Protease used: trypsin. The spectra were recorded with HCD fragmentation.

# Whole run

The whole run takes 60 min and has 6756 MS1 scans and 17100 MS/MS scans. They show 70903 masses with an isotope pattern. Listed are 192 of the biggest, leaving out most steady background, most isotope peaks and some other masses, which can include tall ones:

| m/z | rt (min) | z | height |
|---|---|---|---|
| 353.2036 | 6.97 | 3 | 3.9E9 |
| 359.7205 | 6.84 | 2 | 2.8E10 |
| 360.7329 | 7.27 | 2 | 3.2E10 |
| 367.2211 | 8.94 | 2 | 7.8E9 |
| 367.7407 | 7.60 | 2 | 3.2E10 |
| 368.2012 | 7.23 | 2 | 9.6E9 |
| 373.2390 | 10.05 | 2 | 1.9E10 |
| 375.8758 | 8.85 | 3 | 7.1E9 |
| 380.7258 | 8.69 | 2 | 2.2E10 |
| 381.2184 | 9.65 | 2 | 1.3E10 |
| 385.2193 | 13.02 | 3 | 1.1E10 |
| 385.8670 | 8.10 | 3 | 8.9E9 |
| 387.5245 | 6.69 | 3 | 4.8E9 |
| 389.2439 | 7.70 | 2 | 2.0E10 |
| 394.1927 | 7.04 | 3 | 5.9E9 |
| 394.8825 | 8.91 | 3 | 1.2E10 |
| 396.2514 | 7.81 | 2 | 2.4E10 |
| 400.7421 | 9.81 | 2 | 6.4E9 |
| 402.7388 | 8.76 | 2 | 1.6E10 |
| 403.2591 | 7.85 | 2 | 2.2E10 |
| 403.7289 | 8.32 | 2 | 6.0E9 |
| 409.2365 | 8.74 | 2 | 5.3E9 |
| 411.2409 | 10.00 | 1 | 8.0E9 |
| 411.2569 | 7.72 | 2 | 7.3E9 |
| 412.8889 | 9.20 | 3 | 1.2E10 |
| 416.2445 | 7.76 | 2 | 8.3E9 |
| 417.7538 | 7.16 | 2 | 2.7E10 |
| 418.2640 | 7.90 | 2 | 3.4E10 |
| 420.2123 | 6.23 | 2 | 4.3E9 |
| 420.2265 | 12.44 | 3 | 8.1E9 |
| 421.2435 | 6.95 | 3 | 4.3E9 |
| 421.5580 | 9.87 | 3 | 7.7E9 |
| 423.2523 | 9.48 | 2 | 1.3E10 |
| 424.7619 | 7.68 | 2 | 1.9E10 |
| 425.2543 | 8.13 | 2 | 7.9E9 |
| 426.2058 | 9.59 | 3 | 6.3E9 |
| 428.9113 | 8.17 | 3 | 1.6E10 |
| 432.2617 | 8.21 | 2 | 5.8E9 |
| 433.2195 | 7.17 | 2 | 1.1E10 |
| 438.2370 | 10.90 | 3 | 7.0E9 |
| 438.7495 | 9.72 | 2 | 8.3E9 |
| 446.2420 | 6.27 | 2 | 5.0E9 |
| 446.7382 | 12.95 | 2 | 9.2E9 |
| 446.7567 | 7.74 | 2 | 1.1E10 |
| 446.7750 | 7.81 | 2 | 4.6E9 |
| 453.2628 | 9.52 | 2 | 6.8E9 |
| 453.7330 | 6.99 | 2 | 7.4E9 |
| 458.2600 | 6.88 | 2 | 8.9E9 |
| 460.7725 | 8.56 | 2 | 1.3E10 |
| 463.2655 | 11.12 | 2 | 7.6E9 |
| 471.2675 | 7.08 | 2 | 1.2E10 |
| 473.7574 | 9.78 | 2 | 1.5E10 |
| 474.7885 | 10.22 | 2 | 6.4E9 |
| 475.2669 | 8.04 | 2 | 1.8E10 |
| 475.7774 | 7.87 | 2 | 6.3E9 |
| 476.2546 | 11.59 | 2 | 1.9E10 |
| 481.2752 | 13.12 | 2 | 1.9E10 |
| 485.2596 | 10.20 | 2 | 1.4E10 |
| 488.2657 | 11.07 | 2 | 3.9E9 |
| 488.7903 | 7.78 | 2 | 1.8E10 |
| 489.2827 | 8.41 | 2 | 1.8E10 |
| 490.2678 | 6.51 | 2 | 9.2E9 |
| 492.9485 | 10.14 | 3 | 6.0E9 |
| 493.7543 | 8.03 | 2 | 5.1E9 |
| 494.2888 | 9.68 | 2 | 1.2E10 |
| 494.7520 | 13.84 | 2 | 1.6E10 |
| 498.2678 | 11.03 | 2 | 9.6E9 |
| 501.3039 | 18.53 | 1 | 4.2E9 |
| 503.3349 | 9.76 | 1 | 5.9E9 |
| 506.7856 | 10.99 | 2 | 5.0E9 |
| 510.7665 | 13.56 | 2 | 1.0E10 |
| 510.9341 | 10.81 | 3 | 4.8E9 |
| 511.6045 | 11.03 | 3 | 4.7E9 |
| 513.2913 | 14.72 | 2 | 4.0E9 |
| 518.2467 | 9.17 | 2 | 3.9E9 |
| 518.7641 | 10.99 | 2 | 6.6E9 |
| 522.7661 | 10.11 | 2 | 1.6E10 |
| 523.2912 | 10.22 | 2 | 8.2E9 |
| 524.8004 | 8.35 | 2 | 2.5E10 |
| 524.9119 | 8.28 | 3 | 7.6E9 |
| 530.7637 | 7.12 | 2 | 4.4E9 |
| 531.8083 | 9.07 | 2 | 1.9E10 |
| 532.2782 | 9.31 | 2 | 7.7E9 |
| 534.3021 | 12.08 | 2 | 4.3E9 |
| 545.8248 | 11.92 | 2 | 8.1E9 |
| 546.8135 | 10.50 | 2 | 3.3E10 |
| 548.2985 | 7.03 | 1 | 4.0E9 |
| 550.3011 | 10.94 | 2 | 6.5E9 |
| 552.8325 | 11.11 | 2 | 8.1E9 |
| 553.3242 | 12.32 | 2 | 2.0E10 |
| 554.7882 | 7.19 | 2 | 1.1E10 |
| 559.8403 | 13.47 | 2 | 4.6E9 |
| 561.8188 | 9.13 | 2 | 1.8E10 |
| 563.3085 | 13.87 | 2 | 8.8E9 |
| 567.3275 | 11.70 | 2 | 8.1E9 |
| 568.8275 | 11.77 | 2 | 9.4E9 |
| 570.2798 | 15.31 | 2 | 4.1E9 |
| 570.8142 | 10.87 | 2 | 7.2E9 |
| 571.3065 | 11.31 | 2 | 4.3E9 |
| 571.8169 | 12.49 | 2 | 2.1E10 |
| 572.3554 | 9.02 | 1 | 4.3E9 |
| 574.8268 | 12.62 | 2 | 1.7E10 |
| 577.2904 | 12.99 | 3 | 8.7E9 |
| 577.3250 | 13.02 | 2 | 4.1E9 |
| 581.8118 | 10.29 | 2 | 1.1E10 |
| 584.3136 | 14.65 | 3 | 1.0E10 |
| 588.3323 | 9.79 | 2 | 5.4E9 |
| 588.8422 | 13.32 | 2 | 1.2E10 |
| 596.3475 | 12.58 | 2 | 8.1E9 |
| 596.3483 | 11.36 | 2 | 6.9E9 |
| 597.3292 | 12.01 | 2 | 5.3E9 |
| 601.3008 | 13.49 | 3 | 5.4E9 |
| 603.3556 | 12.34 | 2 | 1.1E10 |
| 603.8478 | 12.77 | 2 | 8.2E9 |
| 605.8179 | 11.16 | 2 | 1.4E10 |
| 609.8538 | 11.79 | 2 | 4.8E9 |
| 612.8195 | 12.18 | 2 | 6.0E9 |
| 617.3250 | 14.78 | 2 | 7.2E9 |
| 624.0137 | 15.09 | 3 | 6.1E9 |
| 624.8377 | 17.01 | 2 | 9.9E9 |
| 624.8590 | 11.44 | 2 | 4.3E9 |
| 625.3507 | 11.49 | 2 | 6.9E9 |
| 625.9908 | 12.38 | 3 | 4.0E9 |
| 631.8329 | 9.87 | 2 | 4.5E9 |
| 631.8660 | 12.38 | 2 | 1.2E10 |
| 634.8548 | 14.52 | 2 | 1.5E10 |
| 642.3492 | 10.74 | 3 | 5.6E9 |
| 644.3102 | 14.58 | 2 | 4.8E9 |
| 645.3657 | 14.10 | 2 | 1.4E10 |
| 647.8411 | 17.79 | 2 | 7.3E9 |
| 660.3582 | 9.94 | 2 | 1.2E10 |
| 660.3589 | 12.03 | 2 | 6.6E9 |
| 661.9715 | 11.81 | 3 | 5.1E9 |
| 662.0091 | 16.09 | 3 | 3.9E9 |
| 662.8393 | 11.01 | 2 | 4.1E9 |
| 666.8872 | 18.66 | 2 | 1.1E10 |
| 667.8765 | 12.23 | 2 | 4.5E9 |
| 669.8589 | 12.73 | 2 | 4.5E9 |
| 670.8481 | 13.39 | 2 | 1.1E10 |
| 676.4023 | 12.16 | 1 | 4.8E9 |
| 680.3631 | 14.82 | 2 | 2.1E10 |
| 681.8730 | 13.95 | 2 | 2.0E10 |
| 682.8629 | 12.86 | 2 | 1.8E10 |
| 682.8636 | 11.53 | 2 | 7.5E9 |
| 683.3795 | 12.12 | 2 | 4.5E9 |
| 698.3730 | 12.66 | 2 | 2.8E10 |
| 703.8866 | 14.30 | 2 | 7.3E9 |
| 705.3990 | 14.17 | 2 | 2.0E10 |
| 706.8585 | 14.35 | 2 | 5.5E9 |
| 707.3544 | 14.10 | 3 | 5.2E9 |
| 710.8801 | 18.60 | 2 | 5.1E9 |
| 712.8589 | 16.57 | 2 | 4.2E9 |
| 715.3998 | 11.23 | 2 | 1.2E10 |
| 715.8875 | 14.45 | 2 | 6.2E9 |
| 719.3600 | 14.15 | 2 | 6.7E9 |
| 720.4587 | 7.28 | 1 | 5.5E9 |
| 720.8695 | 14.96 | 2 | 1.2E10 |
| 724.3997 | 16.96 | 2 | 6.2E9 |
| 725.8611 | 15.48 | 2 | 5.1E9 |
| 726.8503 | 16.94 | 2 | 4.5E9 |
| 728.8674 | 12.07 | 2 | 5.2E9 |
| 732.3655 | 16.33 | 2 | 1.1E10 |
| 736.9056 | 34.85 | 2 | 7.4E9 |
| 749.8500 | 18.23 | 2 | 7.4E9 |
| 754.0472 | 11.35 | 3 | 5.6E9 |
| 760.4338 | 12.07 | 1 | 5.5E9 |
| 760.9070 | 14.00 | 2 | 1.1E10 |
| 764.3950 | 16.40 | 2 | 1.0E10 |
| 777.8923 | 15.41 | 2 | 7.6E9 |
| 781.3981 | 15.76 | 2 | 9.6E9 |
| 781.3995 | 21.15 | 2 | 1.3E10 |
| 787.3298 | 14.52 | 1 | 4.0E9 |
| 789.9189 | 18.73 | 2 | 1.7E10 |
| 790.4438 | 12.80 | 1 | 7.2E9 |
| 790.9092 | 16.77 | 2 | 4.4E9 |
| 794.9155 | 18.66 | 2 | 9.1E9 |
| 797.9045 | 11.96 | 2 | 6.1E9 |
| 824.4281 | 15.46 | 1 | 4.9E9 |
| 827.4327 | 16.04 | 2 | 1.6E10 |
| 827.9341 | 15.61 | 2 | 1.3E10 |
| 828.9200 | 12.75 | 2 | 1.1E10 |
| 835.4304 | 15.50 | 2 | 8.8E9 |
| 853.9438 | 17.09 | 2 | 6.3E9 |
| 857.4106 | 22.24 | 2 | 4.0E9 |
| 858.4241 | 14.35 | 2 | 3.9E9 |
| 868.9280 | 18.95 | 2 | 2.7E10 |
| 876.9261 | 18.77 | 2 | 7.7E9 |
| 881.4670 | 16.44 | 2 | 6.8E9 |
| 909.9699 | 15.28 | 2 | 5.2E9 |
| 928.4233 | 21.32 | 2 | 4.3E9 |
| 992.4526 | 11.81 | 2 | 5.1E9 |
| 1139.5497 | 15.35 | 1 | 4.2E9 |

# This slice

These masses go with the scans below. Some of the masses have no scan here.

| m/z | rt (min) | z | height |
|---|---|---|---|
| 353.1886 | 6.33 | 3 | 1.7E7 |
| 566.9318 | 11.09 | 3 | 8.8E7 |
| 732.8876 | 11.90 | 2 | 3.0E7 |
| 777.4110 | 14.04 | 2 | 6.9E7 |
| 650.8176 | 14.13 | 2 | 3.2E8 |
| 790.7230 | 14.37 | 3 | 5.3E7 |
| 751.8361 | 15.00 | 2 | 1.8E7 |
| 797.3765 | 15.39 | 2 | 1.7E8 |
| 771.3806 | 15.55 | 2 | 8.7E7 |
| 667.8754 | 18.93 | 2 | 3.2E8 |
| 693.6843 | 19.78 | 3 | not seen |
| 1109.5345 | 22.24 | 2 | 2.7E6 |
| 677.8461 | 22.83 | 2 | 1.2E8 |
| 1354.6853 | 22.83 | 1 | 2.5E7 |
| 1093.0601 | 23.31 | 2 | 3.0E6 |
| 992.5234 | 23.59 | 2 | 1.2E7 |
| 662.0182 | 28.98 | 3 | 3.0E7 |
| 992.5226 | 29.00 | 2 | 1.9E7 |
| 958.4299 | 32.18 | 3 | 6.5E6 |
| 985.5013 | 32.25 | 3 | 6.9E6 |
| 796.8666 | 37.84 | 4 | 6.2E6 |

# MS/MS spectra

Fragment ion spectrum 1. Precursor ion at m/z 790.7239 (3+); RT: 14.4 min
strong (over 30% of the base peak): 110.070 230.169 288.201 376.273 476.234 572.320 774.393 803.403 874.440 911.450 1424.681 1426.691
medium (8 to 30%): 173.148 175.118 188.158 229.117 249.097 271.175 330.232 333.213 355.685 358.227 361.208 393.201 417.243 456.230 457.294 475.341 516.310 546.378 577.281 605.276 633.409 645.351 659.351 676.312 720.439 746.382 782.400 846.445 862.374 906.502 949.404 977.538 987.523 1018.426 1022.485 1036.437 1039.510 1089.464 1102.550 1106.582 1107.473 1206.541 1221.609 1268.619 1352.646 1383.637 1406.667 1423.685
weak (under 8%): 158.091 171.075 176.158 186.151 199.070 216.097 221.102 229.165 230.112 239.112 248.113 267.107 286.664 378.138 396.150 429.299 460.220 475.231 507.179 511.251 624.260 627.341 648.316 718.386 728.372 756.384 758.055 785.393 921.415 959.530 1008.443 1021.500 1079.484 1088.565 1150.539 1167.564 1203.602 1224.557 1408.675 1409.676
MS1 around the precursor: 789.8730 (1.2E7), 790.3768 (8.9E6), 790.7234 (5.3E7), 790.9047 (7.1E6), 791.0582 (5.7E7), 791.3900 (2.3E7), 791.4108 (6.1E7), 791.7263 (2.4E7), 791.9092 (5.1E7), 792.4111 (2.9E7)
Candidate peptides:
- [TMT6plex]-QVDSSGAIDTQQHEEVELR, probability 0.99
Identified fragments:
110.070  Imm-H
158.091  y(1)-NH3
175.118  y(1)
216.097  int SGA
229.117  int ID
230.112  int TQ
230.169  tag ion
239.112  int HE-CO
249.097  int HE-H2O
267.107  int HE
271.175  y(2)-NH3
288.201  y(2)
330.232  a(1)
358.227  b(1)
378.138  int HEE-H2O
396.150  int HEE
417.243  y(3)
429.299  a(2)
456.230  y(7)^2
457.294  b(2)
511.251  y(8)-H2O^2
516.310  y(4)
572.320  b(3)
627.341  y(5)-H2O
645.351  y(5)
659.351  b(4)
718.386  a(5)
728.372  b(5)-H2O
746.382  b(5)
756.384  y(6)-H2O
774.393  y(6)
785.393  b(6)-H2O
803.403  b(6)
846.445  a(7)
874.440  b(7)
911.450  y(7)
959.530  a(8)
987.523  b(8)
1021.500  y(8)-H2O
1022.485  y(8)-NH3
1039.510  y(8)
1102.550  b(9)
1150.539  y(9)-NH3
1167.564  y(9)
1203.602  b(10)
1268.619  y(10)
1383.637  y(11)

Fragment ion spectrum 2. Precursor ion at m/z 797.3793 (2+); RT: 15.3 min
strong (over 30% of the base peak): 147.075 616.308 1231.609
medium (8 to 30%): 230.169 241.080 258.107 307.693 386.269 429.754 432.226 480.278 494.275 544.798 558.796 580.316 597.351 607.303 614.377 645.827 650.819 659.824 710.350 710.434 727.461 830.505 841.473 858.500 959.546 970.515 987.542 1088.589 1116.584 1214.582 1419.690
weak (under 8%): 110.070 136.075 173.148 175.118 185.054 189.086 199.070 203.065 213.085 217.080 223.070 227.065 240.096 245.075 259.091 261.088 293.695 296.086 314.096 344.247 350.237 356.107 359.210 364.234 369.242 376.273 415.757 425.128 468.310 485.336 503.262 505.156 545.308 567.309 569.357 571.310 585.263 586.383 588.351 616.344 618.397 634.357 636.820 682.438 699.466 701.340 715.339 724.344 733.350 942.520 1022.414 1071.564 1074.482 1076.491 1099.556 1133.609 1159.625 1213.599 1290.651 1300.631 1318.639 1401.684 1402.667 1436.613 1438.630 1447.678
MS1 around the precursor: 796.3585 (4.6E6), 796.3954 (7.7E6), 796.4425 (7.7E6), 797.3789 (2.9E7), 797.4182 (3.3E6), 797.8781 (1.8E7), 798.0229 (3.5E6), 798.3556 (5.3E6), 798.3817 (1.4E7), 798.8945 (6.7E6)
Candidate peptides:
- [TMT6plex]-RVEIMEEDSEQ, probability 0.99
Identified fragments:
147.075  y(1)
185.054  int DS-H2O
189.086  int SE-CO
199.070  int SE-H2O
203.065  int DS
217.080  int SE
227.065  int ED-H2O
230.169  tag ion
245.075  int ED
258.107  y(2)-H2O
259.091  y(2)-NH3
261.088  int ME
386.269  b(1)
429.754  b(5)^2
468.310  b(2)-NH3
485.336  b(2)
494.275  b(6)^2
505.156  int MEED
558.796  b(7)^2
586.383  a(3)
597.351  b(3)-NH3
607.303  b(8)-H2O^2
614.377  b(3)
616.308  b(8)^2
650.819  b(9)-H2O^2
659.824  b(9)^2
699.466  a(4)
710.434  b(4)-NH3
715.339  b(10)-H2O^2
724.344  b(10)^2
727.461  b(4)
830.505  a(5)
841.473  b(5)-NH3
858.500  b(5)
959.546  a(6)
970.515  b(6)-NH3
987.542  b(6)
1088.589  a(7)
1099.556  b(7)-NH3
1116.584  b(7)
1213.599  b(8)-H2O
1214.582  b(8)-NH3
1231.609  b(8)
1290.651  a(9)
1300.631  b(9)-H2O
1318.639  b(9)
1419.690  a(10)
1447.678  b(10)

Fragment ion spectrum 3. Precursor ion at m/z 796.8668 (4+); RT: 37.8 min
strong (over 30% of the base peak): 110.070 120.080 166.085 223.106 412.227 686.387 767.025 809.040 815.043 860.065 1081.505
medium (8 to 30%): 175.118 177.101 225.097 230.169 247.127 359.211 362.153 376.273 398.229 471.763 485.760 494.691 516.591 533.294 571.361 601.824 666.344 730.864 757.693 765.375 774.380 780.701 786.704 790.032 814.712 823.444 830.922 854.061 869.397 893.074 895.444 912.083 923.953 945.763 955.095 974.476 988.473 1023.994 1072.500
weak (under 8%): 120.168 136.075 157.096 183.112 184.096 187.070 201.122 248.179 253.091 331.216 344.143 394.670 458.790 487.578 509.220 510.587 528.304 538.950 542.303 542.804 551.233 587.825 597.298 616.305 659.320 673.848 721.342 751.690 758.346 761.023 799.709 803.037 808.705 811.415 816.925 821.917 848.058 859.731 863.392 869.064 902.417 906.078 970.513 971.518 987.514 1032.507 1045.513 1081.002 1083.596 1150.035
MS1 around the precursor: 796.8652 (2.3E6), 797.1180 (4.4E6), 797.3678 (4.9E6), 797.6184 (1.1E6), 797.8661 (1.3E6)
Candidate peptides:
- [TMT6plex]-EPERPVQHEESIEGEADHSGYAGEVGF, probability 0.99
Identified fragments:
110.070  Imm-H
120.080  Imm-F
136.075  Imm-Y
157.096  int VG
166.085  y(1)
183.112  int SI-H2O
187.070  int EG
201.122  int SI
223.106  y(2)
225.097  int HS
230.169  tag ion
253.091  int DH
331.216  a(1)
359.211  b(1)
487.578  b(10)^3
516.591  b(11)^3
533.294  b(7)^2
597.298  b(13)^3
601.824  b(8)^2
616.305  b(14)^3
659.320  b(15)^3
666.344  b(9)^2
721.342  b(17)^3
730.864  b(10)^2
765.375  b(11)-H2O^2
767.025  b(18)^3
774.380  b(11)^2
815.043  b(20)^3
821.917  b(12)-H2O^2
830.922  b(12)^2
869.397  b(21)^3
893.074  b(22)^3
895.444  b(13)^2
912.083  b(23)^3
923.953  b(14)^2
955.095  b(24)^3
988.473  b(15)^2
1023.994  b(16)^2
1072.500  b(17)-H2O^2
1081.505  b(17)^2
1150.035  b(18)^2

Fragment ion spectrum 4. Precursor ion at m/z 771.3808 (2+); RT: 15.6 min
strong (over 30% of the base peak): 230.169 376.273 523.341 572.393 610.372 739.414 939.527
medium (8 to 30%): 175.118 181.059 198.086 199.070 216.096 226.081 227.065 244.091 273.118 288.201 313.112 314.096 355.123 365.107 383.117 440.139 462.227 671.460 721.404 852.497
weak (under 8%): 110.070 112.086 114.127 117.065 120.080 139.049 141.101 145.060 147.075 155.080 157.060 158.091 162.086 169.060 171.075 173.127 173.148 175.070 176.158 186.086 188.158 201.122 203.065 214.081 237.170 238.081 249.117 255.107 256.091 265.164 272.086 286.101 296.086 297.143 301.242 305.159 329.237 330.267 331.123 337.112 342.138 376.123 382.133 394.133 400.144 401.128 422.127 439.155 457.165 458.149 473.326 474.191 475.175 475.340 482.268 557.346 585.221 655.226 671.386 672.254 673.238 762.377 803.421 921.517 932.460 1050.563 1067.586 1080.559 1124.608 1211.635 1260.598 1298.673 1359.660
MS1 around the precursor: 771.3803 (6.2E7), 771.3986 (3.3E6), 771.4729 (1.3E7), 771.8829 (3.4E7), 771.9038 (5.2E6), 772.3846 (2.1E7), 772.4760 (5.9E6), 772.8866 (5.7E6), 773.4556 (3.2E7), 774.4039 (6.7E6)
Candidate peptides:
- QDSSGQSLESFK[TMT6plex], probability 0.99
Identified fragments:
117.065  int SG-CO
120.080  Imm-F
145.060  int SG
147.075  int SS-CO
157.060  int SS-H2O
158.091  int GQ-CO
173.127  int SL-CO
175.070  int SS
186.086  int GQ
201.122  int SL
203.065  int DS
216.096  a(2)
226.081  b(2)-H2O
227.065  b(2)-NH3
230.169  tag ion
244.091  b(2)
255.107  int SGQ-H2O
273.118  int SGQ
313.112  b(3)-H2O
314.096  b(3)-NH3
331.123  b(3)
376.273  y(1)
400.144  b(4)-H2O
401.128  b(4)-NH3
457.165  b(5)-H2O
458.149  b(5)-NH3
475.175  b(5)
523.341  y(2)
585.221  b(6)-H2O
610.372  y(3)
672.254  b(7)-H2O
673.238  b(7)-NH3
721.404  y(4)-H2O
739.414  y(4)
762.377  precursor-H2O^2
852.497  y(5)
921.517  y(6)-H2O
939.527  y(6)
1050.563  y(7)-NH3
1067.586  y(7)
1124.608  y(8)
1211.635  y(9)
1298.673  y(10)

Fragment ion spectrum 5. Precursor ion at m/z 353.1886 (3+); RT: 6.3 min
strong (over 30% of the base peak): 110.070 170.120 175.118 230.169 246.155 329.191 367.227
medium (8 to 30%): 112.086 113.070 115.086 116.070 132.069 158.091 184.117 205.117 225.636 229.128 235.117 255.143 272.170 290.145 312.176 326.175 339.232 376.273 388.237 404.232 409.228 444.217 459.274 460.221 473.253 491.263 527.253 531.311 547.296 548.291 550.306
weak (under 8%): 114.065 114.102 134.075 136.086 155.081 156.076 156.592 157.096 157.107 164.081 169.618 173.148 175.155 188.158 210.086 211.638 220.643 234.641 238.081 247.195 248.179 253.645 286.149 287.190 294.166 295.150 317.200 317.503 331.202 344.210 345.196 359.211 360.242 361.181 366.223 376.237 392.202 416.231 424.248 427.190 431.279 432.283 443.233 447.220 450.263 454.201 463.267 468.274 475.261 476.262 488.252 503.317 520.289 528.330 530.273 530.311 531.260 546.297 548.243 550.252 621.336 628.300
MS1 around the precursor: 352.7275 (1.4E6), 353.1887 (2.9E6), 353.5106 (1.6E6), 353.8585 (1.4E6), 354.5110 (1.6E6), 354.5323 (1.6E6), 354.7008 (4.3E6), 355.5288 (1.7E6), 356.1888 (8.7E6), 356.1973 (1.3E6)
Candidate peptides:
- [TMT6plex]-SSSGTPHR, probability 0.99
Identified fragments:
110.070  Imm-H
112.086  Imm-R-NH3
156.592  y(2)^2
157.107  y(1)-H2O
158.091  y(1)-NH3
175.118  y(1)
205.117  y(3)^2
230.169  tag ion
294.166  y(2)-H2O
295.150  y(2)-NH3
312.176  y(2)
317.200  b(1)
376.237  a(2)
392.202  y(3)-NH3
404.232  b(2)
409.228  y(3)
463.267  a(3)
473.253  b(3)-H2O
491.263  b(3)
530.273  b(4)-H2O

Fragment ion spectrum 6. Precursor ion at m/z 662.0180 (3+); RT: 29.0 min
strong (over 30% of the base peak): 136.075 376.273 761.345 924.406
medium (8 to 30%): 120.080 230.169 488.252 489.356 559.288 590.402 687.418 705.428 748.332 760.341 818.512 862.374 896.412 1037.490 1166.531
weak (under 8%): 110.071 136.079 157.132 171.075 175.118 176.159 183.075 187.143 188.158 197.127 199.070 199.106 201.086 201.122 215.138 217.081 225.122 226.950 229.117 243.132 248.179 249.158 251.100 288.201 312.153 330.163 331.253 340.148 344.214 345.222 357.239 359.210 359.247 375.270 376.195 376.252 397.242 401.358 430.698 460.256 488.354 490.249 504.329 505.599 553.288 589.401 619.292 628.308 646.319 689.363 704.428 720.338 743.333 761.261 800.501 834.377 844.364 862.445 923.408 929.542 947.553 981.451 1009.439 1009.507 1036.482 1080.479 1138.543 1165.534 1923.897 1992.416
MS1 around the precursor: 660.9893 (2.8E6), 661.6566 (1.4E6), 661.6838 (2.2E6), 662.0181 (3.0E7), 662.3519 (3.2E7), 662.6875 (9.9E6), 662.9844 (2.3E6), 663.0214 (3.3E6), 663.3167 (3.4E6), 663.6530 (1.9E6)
Candidate peptides:
- [TMT6plex]-EEASDYLELDTIK[TMT6plex], probability 0.99
Identified fragments:
136.075  Imm-Y
183.075  int EA-H2O
187.143  int TI-CO
197.127  int TI-H2O
199.070  int DT-H2O
201.086  int EA
201.122  int LD-CO
215.138  int TI
217.081  int DT
225.122  int LE-H2O
229.117  int LD
230.169  tag ion
243.132  int LE
312.153  int LDT-H2O
330.163  int LDT
344.214  y(4)-H2O^2
359.210  b(1)
359.247  y(1)-NH3
376.273  y(1)
460.256  a(2)
488.252  b(2)
489.356  y(2)
559.288  b(3)
590.402  y(3)
628.308  b(4)-H2O
646.319  b(4)
687.418  y(4)-H2O
705.428  y(4)
743.333  b(5)-H2O
761.345  b(5)
800.501  y(5)-H2O
818.512  y(5)
896.412  a(6)
924.406  b(6)
929.542  y(6)-H2O
947.553  y(6)
1037.490  b(7)
1138.543  a(8)
1166.531  b(8)

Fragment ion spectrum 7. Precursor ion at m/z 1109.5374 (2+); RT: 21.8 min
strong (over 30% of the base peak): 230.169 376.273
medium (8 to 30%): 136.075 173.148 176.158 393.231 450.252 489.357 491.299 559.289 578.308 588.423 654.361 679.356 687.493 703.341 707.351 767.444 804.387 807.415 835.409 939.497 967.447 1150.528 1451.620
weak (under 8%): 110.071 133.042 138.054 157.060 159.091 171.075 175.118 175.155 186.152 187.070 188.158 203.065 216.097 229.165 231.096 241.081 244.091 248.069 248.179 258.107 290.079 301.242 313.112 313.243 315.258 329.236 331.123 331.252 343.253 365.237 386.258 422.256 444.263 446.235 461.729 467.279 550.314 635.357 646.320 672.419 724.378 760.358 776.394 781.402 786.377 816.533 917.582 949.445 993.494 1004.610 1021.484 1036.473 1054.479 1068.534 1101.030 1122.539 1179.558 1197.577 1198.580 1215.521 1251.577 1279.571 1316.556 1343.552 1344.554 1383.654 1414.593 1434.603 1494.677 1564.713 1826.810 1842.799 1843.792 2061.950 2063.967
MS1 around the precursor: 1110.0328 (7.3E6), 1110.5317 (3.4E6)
Candidate peptides:
- [TMT6plex]-YGQEQWEEGDLYDK[TMT6plex], probability 0.90
Identified fragments:
136.075  Imm-Y
159.091  Imm-W
187.070  int EG
230.169  tag ion
258.107  int QE
365.237  a(1)
376.273  y(1)
393.231  b(1)
422.256  a(2)
450.252  b(2)
491.299  y(2)
550.314  a(3)
578.308  b(3)
654.361  y(3)
679.356  a(4)
707.351  b(4)
767.444  y(4)
807.415  a(5)
835.409  b(5)
939.497  y(6)
993.494  a(6)
1021.484  b(6)
1068.534  y(7)
1122.539  a(7)
1150.528  b(7)
1179.558  y(8)-H2O
1197.577  y(8)
1198.580  y(8) 13C
1251.577  a(8)
1279.571  b(8)
1383.654  y(9)
1434.603  b(10)-NH3
1451.620  b(10)
1494.677  y(10)-NH3
1564.713  b(11)
1842.799  b(13)

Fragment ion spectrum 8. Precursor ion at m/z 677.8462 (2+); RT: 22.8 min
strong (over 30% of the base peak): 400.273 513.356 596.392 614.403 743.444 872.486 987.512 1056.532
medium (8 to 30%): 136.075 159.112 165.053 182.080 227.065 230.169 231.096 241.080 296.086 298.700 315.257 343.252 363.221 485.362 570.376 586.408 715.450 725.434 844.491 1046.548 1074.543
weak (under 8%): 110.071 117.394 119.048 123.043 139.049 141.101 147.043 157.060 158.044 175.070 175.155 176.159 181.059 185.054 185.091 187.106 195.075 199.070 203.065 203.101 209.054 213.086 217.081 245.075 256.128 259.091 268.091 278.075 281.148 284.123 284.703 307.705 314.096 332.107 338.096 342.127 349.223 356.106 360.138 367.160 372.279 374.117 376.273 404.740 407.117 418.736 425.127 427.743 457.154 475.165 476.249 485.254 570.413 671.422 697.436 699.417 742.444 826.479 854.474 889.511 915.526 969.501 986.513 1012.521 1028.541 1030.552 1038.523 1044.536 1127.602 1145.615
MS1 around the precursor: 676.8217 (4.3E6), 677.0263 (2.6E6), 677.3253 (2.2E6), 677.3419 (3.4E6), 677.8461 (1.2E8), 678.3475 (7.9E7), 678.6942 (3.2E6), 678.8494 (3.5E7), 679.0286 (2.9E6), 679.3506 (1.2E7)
Candidate peptides:
- [TMT6plex]-LGLTEEDSVY, probability 0.99
Identified fragments:
136.075  Imm-Y
159.112  int SV-CO
175.070  int DS-CO
182.080  y(1)
185.054  int DS-H2O
187.106  int SV
203.065  int DS
203.101  int TE-CO
213.086  int TE-H2O
217.081  int ED-CO
227.065  int ED-H2O
230.169  tag ion
231.096  int TE
241.080  int EE-H2O
245.075  int ED
259.091  int EE
281.148  y(2)
314.096  int EDS-H2O
315.257  a(1)
332.107  int EDS
342.127  int TEE-H2O
343.252  b(1)
356.106  int EED-H2O
360.138  int TEE
372.279  a(2)
374.117  int EED
400.273  b(2)
475.165  int TEED
485.362  a(3)
513.356  b(3)
586.408  a(4)
596.392  b(4)-H2O
614.403  b(4)
715.450  a(5)
725.434  b(5)-H2O
743.444  b(5)
844.491  a(6)
854.474  b(6)-H2O
872.486  b(6)
969.501  b(7)-H2O
987.512  b(7)
1046.548  a(8)
1056.532  b(8)-H2O
1074.543  b(8)

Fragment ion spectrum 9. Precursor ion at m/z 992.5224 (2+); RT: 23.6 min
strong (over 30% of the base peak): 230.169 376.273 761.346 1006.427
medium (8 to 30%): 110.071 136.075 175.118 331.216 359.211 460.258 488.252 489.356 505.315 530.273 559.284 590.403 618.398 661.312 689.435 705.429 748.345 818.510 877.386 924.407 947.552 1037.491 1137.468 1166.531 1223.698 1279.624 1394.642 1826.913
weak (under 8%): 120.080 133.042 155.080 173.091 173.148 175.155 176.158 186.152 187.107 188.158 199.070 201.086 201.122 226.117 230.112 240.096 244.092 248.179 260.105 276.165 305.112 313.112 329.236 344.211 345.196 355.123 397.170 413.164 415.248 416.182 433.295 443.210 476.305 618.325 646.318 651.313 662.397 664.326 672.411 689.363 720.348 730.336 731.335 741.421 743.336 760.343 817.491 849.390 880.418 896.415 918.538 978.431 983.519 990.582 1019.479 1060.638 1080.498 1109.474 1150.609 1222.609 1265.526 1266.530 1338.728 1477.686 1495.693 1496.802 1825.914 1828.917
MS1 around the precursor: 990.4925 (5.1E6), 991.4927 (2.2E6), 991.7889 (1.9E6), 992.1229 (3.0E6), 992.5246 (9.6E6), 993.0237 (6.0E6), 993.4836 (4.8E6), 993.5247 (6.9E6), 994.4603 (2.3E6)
Same neutral mass as scan 6, at another charge, but 5 min earlier. Shared peaks include that scan's b(7), b(8), y(1), y(2), y(3), y(4), y(5) and y(6).
Candidate peptides:
- [TMT6plex]-EEASDYLELDTIK[TMT6plex], probability 0.99
Identified fragments:
136.075  Imm-Y
173.091  int EA-CO
201.086  int EA
230.169  tag ion
331.216  a(1)
359.211  b(1)
376.273  y(1)
460.258  a(2)
488.252  b(2)
489.356  y(2)
559.284  b(3)
590.403  y(3)
618.325  a(4)
646.318  b(4)
705.429  y(4)
743.336  b(5)-H2O
761.346  b(5)
818.510  y(5)
896.415  a(6)
924.407  b(6)
947.552  y(6)
983.519  precursor-H2O^2
1019.479  b(7)-H2O
1037.491  b(7)
1060.638  y(7)
1166.531  b(8)
1223.698  y(8)
1279.624  b(9)
1338.728  y(9)
1394.642  b(10)
1477.686  b(11)-H2O
1495.693  b(11)
1496.802  y(11)

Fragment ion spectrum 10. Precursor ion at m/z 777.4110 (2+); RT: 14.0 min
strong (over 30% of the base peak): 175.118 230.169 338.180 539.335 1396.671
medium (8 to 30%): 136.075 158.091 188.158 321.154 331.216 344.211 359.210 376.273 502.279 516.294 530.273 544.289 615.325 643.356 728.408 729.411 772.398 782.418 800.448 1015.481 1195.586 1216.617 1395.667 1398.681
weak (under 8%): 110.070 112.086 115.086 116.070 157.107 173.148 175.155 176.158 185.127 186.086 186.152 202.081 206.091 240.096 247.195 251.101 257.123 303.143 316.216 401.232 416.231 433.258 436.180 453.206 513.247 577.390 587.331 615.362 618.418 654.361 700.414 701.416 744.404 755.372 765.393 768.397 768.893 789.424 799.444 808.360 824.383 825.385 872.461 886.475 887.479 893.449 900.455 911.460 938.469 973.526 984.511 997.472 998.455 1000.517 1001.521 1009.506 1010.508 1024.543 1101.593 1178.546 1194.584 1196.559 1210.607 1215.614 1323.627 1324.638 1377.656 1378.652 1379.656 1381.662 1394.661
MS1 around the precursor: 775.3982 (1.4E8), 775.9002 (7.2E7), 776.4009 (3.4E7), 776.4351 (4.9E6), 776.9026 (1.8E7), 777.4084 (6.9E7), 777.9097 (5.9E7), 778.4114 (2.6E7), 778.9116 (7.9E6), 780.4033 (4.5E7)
Candidate peptides:
- [TMT6plex]-NGELEQDYK[TMT6plex], probability 0.99
Identified fragments:
136.075  Imm-Y
230.169  tag ion
316.216  a(1)
344.211  b(1)
376.273  y(1)
401.232  b(2)
502.279  a(3)
513.247  b(3)-NH3
530.273  b(3)
539.335  y(2)
615.362  a(4)
643.356  b(4)
654.361  y(3)
744.404  a(5)
755.372  b(5)-NH3
765.393  y(4)-NH3
768.397  precursor-H2O^2
768.893  precursor-NH3^2
772.398  b(5)
782.418  y(4)
872.461  a(6)
893.449  y(5)-H2O
900.455  b(6)
911.460  y(5)
997.472  b(7)-H2O
998.455  b(7)-NH3
1015.481  b(7)
1024.543  y(6)
1178.546  b(8)
1210.607  y(8)

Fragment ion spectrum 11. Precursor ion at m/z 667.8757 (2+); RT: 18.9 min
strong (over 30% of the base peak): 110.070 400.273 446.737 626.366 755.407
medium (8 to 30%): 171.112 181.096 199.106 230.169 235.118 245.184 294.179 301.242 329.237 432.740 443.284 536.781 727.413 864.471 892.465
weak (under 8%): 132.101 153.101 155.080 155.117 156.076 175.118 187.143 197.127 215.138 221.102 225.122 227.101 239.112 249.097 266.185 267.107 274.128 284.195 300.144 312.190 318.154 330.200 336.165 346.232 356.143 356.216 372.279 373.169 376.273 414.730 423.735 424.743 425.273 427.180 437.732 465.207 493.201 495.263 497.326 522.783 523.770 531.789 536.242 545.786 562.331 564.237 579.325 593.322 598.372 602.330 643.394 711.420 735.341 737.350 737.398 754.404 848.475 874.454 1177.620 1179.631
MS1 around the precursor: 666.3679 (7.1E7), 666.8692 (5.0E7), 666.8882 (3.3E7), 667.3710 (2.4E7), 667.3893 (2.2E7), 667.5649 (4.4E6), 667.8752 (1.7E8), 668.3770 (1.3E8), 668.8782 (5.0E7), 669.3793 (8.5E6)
Candidate peptides:
- [TMT6plex]-VAPEEHPTLL, probability 0.99
Identified fragments:
110.070  Imm-H
132.101  y(1)
171.112  int PT-CO
181.096  int PT-H2O
187.143  int TL-CO
197.127  int TL-H2O
199.106  int PT
215.138  int TL
227.101  int PE
230.169  tag ion
235.118  int HP
239.112  int EH-CO
245.184  y(2)
249.097  int EH-H2O
267.107  int EH
294.179  int PTL-H2O
301.242  a(1)
312.190  int PTL
318.154  int HPT-H2O
329.237  b(1)
336.165  int HPT
346.232  y(3)
356.143  int PEE
372.279  a(2)
400.273  b(2)
425.273  y(4)-H2O
427.180  int APEE
437.732  b(6)-H2O^2
443.284  y(4)
446.737  b(6)^2
465.207  int EHPT
493.201  int PEEH
495.263  b(7)^2
497.326  b(3)
536.781  b(8)-H2O^2
545.786  b(8)^2
562.331  y(5)-H2O
593.322  b(9)-H2O^2
598.372  a(4)
602.330  b(9)^2
626.366  b(4)
727.413  a(5)
737.398  b(5)-H2O
755.407  b(5)
864.471  a(6)
874.454  b(6)-H2O
892.465  b(6)

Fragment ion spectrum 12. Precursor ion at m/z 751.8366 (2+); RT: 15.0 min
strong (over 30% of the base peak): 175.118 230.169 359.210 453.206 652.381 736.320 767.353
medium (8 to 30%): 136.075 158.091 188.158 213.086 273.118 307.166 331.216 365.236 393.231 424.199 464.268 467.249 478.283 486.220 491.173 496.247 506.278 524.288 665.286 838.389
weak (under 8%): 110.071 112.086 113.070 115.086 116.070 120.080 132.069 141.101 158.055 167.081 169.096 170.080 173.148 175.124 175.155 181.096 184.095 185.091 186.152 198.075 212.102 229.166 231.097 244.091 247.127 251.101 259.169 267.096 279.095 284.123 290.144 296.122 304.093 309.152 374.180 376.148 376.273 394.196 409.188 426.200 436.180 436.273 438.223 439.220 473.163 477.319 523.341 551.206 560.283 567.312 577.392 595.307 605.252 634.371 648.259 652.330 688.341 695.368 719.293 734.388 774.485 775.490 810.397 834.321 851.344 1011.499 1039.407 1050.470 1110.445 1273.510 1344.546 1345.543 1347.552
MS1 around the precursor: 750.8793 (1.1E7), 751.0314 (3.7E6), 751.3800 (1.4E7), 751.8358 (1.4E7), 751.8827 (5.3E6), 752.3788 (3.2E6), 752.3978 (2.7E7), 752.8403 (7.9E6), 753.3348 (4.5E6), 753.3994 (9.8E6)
Candidate peptides:
- [TMT6plex]-YAMGDAPDYDR, probability 0.99
Identified fragments:
112.086  Imm-R-NH3
136.075  Imm-Y
158.091  y(1)-NH3
175.118  y(1)
230.169  tag ion
244.091  int GDA
273.118  y(2)-NH3
284.123  int DAP
290.144  y(2)
304.093  int MGD
365.236  a(1)
376.148  int PDY
393.231  b(1)
436.180  y(3)-NH3
436.273  a(2)
453.206  y(3)
464.268  b(2)
491.173  int PDYD
551.206  y(4)-NH3
567.312  a(3)
595.307  b(3)
648.259  y(5)-NH3
652.330  b(4)
665.286  y(5)
719.293  y(6)-NH3
736.320  y(6)
767.353  b(5)
810.397  a(6)
834.321  y(7)-NH3
838.389  b(6)
851.344  y(7)
1039.407  y(9)
1050.470  b(8)
1110.445  y(10)

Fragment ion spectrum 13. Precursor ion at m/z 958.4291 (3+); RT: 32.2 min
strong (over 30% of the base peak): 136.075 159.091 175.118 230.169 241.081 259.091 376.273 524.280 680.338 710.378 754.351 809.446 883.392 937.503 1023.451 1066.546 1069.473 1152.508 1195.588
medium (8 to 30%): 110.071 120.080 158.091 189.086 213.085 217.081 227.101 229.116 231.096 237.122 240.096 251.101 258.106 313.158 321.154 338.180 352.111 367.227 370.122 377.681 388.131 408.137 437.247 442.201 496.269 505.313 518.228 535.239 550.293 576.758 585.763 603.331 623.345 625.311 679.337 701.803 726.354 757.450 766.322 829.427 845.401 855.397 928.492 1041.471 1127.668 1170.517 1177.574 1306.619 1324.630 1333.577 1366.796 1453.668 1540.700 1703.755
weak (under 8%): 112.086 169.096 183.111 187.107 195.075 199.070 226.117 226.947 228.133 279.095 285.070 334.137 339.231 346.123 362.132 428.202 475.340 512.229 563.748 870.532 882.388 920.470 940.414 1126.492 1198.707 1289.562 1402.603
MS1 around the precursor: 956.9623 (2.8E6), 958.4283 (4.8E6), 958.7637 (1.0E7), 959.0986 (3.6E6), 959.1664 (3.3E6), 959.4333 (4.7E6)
Candidate peptides:
- [TMT6plex]-HEEEEWTYSEEEEQVSVSVYR, probability 0.99
Identified fragments:
110.071  Imm-H
112.086  Imm-R-NH3
136.075  Imm-Y
158.091  y(1)-NH3
159.091  Imm-W
169.096  int VS-H2O
175.118  y(1)
187.107  int VS
189.086  int SE-CO
199.070  int SE-H2O
217.081  int SE
228.133  int QV
230.169  tag ion
231.096  int EE-CO
240.096  int EQ-H2O
241.081  int EE-H2O
251.101  int YS
258.106  int EQ
259.091  int EE
313.158  b(3)^2
321.154  y(2)-NH3
338.180  y(2)
339.231  a(1)
346.123  int SEE
367.227  b(1)
370.122  int EEE-H2O
377.681  b(4)^2
388.131  int EEE
437.247  y(3)
442.201  b(5)^2
496.269  b(2)
524.280  y(4)
535.239  b(6)^2
576.758  b(7)-H2O^2
585.763  b(7)^2
623.345  y(5)
625.311  b(3)
701.803  b(9)-H2O^2
710.378  y(6)
726.354  a(4)
754.351  b(4)
766.322  b(10)-H2O^2
809.446  y(7)
855.397  a(5)
883.392  b(5)
920.470  y(8)-NH3
937.503  y(8)
1041.471  a(6)
1066.546  y(9)
1069.473  b(6)
1152.508  b(7)-H2O
1170.517  b(7)
1177.574  y(10)-H2O
1195.588  y(10)
1306.619  y(11)-H2O
1324.630  y(11)
1333.577  b(8)
1402.603  b(9)-H2O
1453.668  y(12)
1540.700  y(13)
1703.755  y(14)

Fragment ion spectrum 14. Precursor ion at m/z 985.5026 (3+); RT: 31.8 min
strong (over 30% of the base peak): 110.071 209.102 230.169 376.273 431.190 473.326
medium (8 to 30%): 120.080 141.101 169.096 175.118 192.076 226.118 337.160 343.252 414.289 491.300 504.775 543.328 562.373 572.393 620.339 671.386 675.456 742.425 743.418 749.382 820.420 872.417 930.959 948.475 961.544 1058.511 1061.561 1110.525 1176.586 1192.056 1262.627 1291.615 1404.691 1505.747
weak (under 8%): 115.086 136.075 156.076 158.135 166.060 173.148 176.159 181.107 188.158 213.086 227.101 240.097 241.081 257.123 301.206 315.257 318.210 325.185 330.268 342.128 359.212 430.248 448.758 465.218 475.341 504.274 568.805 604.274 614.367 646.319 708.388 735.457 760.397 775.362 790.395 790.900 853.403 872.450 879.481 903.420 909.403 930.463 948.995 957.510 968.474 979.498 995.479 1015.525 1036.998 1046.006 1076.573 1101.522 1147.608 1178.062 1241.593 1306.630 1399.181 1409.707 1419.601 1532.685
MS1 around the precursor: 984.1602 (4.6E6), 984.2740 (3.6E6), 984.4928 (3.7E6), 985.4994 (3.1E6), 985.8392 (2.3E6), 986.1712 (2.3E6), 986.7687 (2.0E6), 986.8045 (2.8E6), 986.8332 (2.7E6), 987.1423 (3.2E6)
Candidate peptides:
- [TMT6plex]-LAEAEEADK[TMT6plex]SENDETEYVPK[TMT6plex], probability 0.99
Identified fragments:
136.075  Imm-Y
230.169  tag ion
315.257  a(1)
343.252  b(1)
376.273  y(1)
414.289  b(2)
473.326  y(2)
543.328  b(3)
572.393  y(3)
614.367  b(4)
708.388  b(9)^2
735.457  y(4)
872.450  b(6)
930.959  b(13)^2
948.995  y(12)^2
979.498  precursor-H2O^3
995.479  b(14)^2
1036.998  b(15)-H2O^2
1046.006  b(15)^2
1058.511  b(8)
1076.573  y(7)-H2O
1101.522  b(16)-H2O^2
1110.525  b(16)^2
1192.056  b(17)^2
1241.593  b(18)^2
1306.630  y(19)^2

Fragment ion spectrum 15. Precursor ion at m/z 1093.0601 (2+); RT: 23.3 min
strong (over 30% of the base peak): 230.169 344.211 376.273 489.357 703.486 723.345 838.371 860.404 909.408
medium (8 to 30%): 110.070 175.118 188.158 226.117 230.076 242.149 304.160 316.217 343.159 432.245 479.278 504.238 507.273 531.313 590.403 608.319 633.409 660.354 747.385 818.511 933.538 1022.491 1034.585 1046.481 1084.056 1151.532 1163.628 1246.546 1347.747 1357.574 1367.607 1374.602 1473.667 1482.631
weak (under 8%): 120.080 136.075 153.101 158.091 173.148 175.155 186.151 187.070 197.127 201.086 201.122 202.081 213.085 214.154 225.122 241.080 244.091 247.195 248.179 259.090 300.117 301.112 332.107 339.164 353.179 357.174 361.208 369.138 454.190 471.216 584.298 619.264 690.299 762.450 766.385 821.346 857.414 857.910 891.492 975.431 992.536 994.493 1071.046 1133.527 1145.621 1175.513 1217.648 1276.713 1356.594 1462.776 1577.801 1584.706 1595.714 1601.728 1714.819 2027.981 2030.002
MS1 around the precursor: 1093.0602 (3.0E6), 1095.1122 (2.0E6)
Candidate peptides:
- [TMT6plex]-NYTDDAIETDDLTIK[TMT6plex], probability 0.99
Identified fragments:
136.075  Imm-Y
187.070  int DA
230.169  tag ion
316.217  a(1)
332.107  int TDD
344.211  b(1)
376.273  y(1)
479.278  a(2)
489.357  y(2)
507.273  b(2)
590.403  y(3)
608.319  b(3)
703.486  y(4)
723.345  b(4)
818.511  y(5)
821.346  b(5)-NH3
838.371  b(5)
909.408  b(6)
933.538  y(6)
994.493  a(7)
1022.491  b(7)
1034.585  y(7)
1084.056  precursor-H2O^2
1133.527  b(8)-H2O
1145.621  y(8)-H2O
1151.532  b(8)
1163.628  y(8)
1276.713  y(9)
1347.747  y(10)
1367.607  b(10)
1462.776  y(11)
1482.631  b(11)
1577.801  y(12)
1595.714  b(12)

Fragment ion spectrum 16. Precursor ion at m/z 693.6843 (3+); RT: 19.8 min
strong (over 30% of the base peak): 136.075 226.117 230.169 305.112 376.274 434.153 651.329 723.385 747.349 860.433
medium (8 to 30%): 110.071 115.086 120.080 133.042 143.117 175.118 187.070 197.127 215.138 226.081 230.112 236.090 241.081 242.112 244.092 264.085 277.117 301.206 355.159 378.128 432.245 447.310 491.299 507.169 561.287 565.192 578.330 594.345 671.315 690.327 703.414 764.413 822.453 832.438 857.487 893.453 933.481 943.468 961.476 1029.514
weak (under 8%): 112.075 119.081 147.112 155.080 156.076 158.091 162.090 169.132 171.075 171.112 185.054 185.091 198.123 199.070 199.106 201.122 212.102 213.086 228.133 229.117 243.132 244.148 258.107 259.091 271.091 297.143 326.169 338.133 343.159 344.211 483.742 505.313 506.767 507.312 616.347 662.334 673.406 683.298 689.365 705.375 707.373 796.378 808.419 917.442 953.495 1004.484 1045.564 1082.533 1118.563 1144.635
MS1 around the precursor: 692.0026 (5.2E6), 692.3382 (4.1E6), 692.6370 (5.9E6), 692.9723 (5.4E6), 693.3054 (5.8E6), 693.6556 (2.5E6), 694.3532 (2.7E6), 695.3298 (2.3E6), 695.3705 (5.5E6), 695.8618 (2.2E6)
Candidate peptides:
- [TMT6plex]-AMEEGLTPQEIC[Carbamidomethyl]DK[TMT6plex], probability 0.99
Identified fragments:
133.042  Imm-C(cam)
230.169  tag ion
301.206  b(1)
326.169  y(3)^2
355.159  int PQE
376.274  y(1)
432.245  b(2)
491.299  y(2)
561.287  b(3)
651.329  y(3)
662.334  a(4)
690.327  b(4)
747.349  b(5)
764.413  y(4)
832.438  a(6)
860.433  b(6)
893.453  y(5)
933.481  a(7)
943.468  b(7)-H2O
961.476  b(7)
1004.484  y(6)-NH3
1118.563  y(7)

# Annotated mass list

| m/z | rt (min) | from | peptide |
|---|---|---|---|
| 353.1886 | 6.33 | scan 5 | [TMT6plex]-SSSGTPHR |
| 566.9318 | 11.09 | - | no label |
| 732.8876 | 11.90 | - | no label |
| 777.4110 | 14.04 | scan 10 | [TMT6plex]-NGELEQDYK[TMT6plex] |
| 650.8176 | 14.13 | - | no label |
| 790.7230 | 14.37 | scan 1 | [TMT6plex]-QVDSSGAIDTQQHEEVELR |
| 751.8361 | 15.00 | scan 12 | [TMT6plex]-YAMGDAPDYDR |
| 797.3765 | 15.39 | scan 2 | [TMT6plex]-RVEIMEEDSEQ |
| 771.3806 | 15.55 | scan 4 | QDSSGQSLESFK[TMT6plex] |
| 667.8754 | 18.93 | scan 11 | [TMT6plex]-VAPEEHPTLL |
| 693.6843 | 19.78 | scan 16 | [TMT6plex]-AMEEGLTPQEIC[Carbamidomethyl]DK[TMT6plex] |
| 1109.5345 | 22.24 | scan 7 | [TMT6plex]-YGQEQWEEGDLYDK[TMT6plex] |
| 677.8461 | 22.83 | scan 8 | [TMT6plex]-LGLTEEDSVY |
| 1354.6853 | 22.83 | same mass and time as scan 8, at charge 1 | [TMT6plex]-LGLTEEDSVY |
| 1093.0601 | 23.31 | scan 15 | [TMT6plex]-NYTDDAIETDDLTIK[TMT6plex] |
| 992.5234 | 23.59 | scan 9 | [TMT6plex]-EEASDYLELDTIK[TMT6plex] |
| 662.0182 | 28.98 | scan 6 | [TMT6plex]-EEASDYLELDTIK[TMT6plex] |
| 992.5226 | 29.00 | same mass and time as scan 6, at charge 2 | [TMT6plex]-EEASDYLELDTIK[TMT6plex] |
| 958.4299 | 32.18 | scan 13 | [TMT6plex]-HEEEEWTYSEEEEQVSVSVYR |
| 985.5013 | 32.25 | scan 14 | [TMT6plex]-LAEAEEADK[TMT6plex]SENDETEYVPK[TMT6plex] |
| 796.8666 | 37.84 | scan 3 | [TMT6plex]-EPERPVQHEESIEGEADHSGYAGEVGF |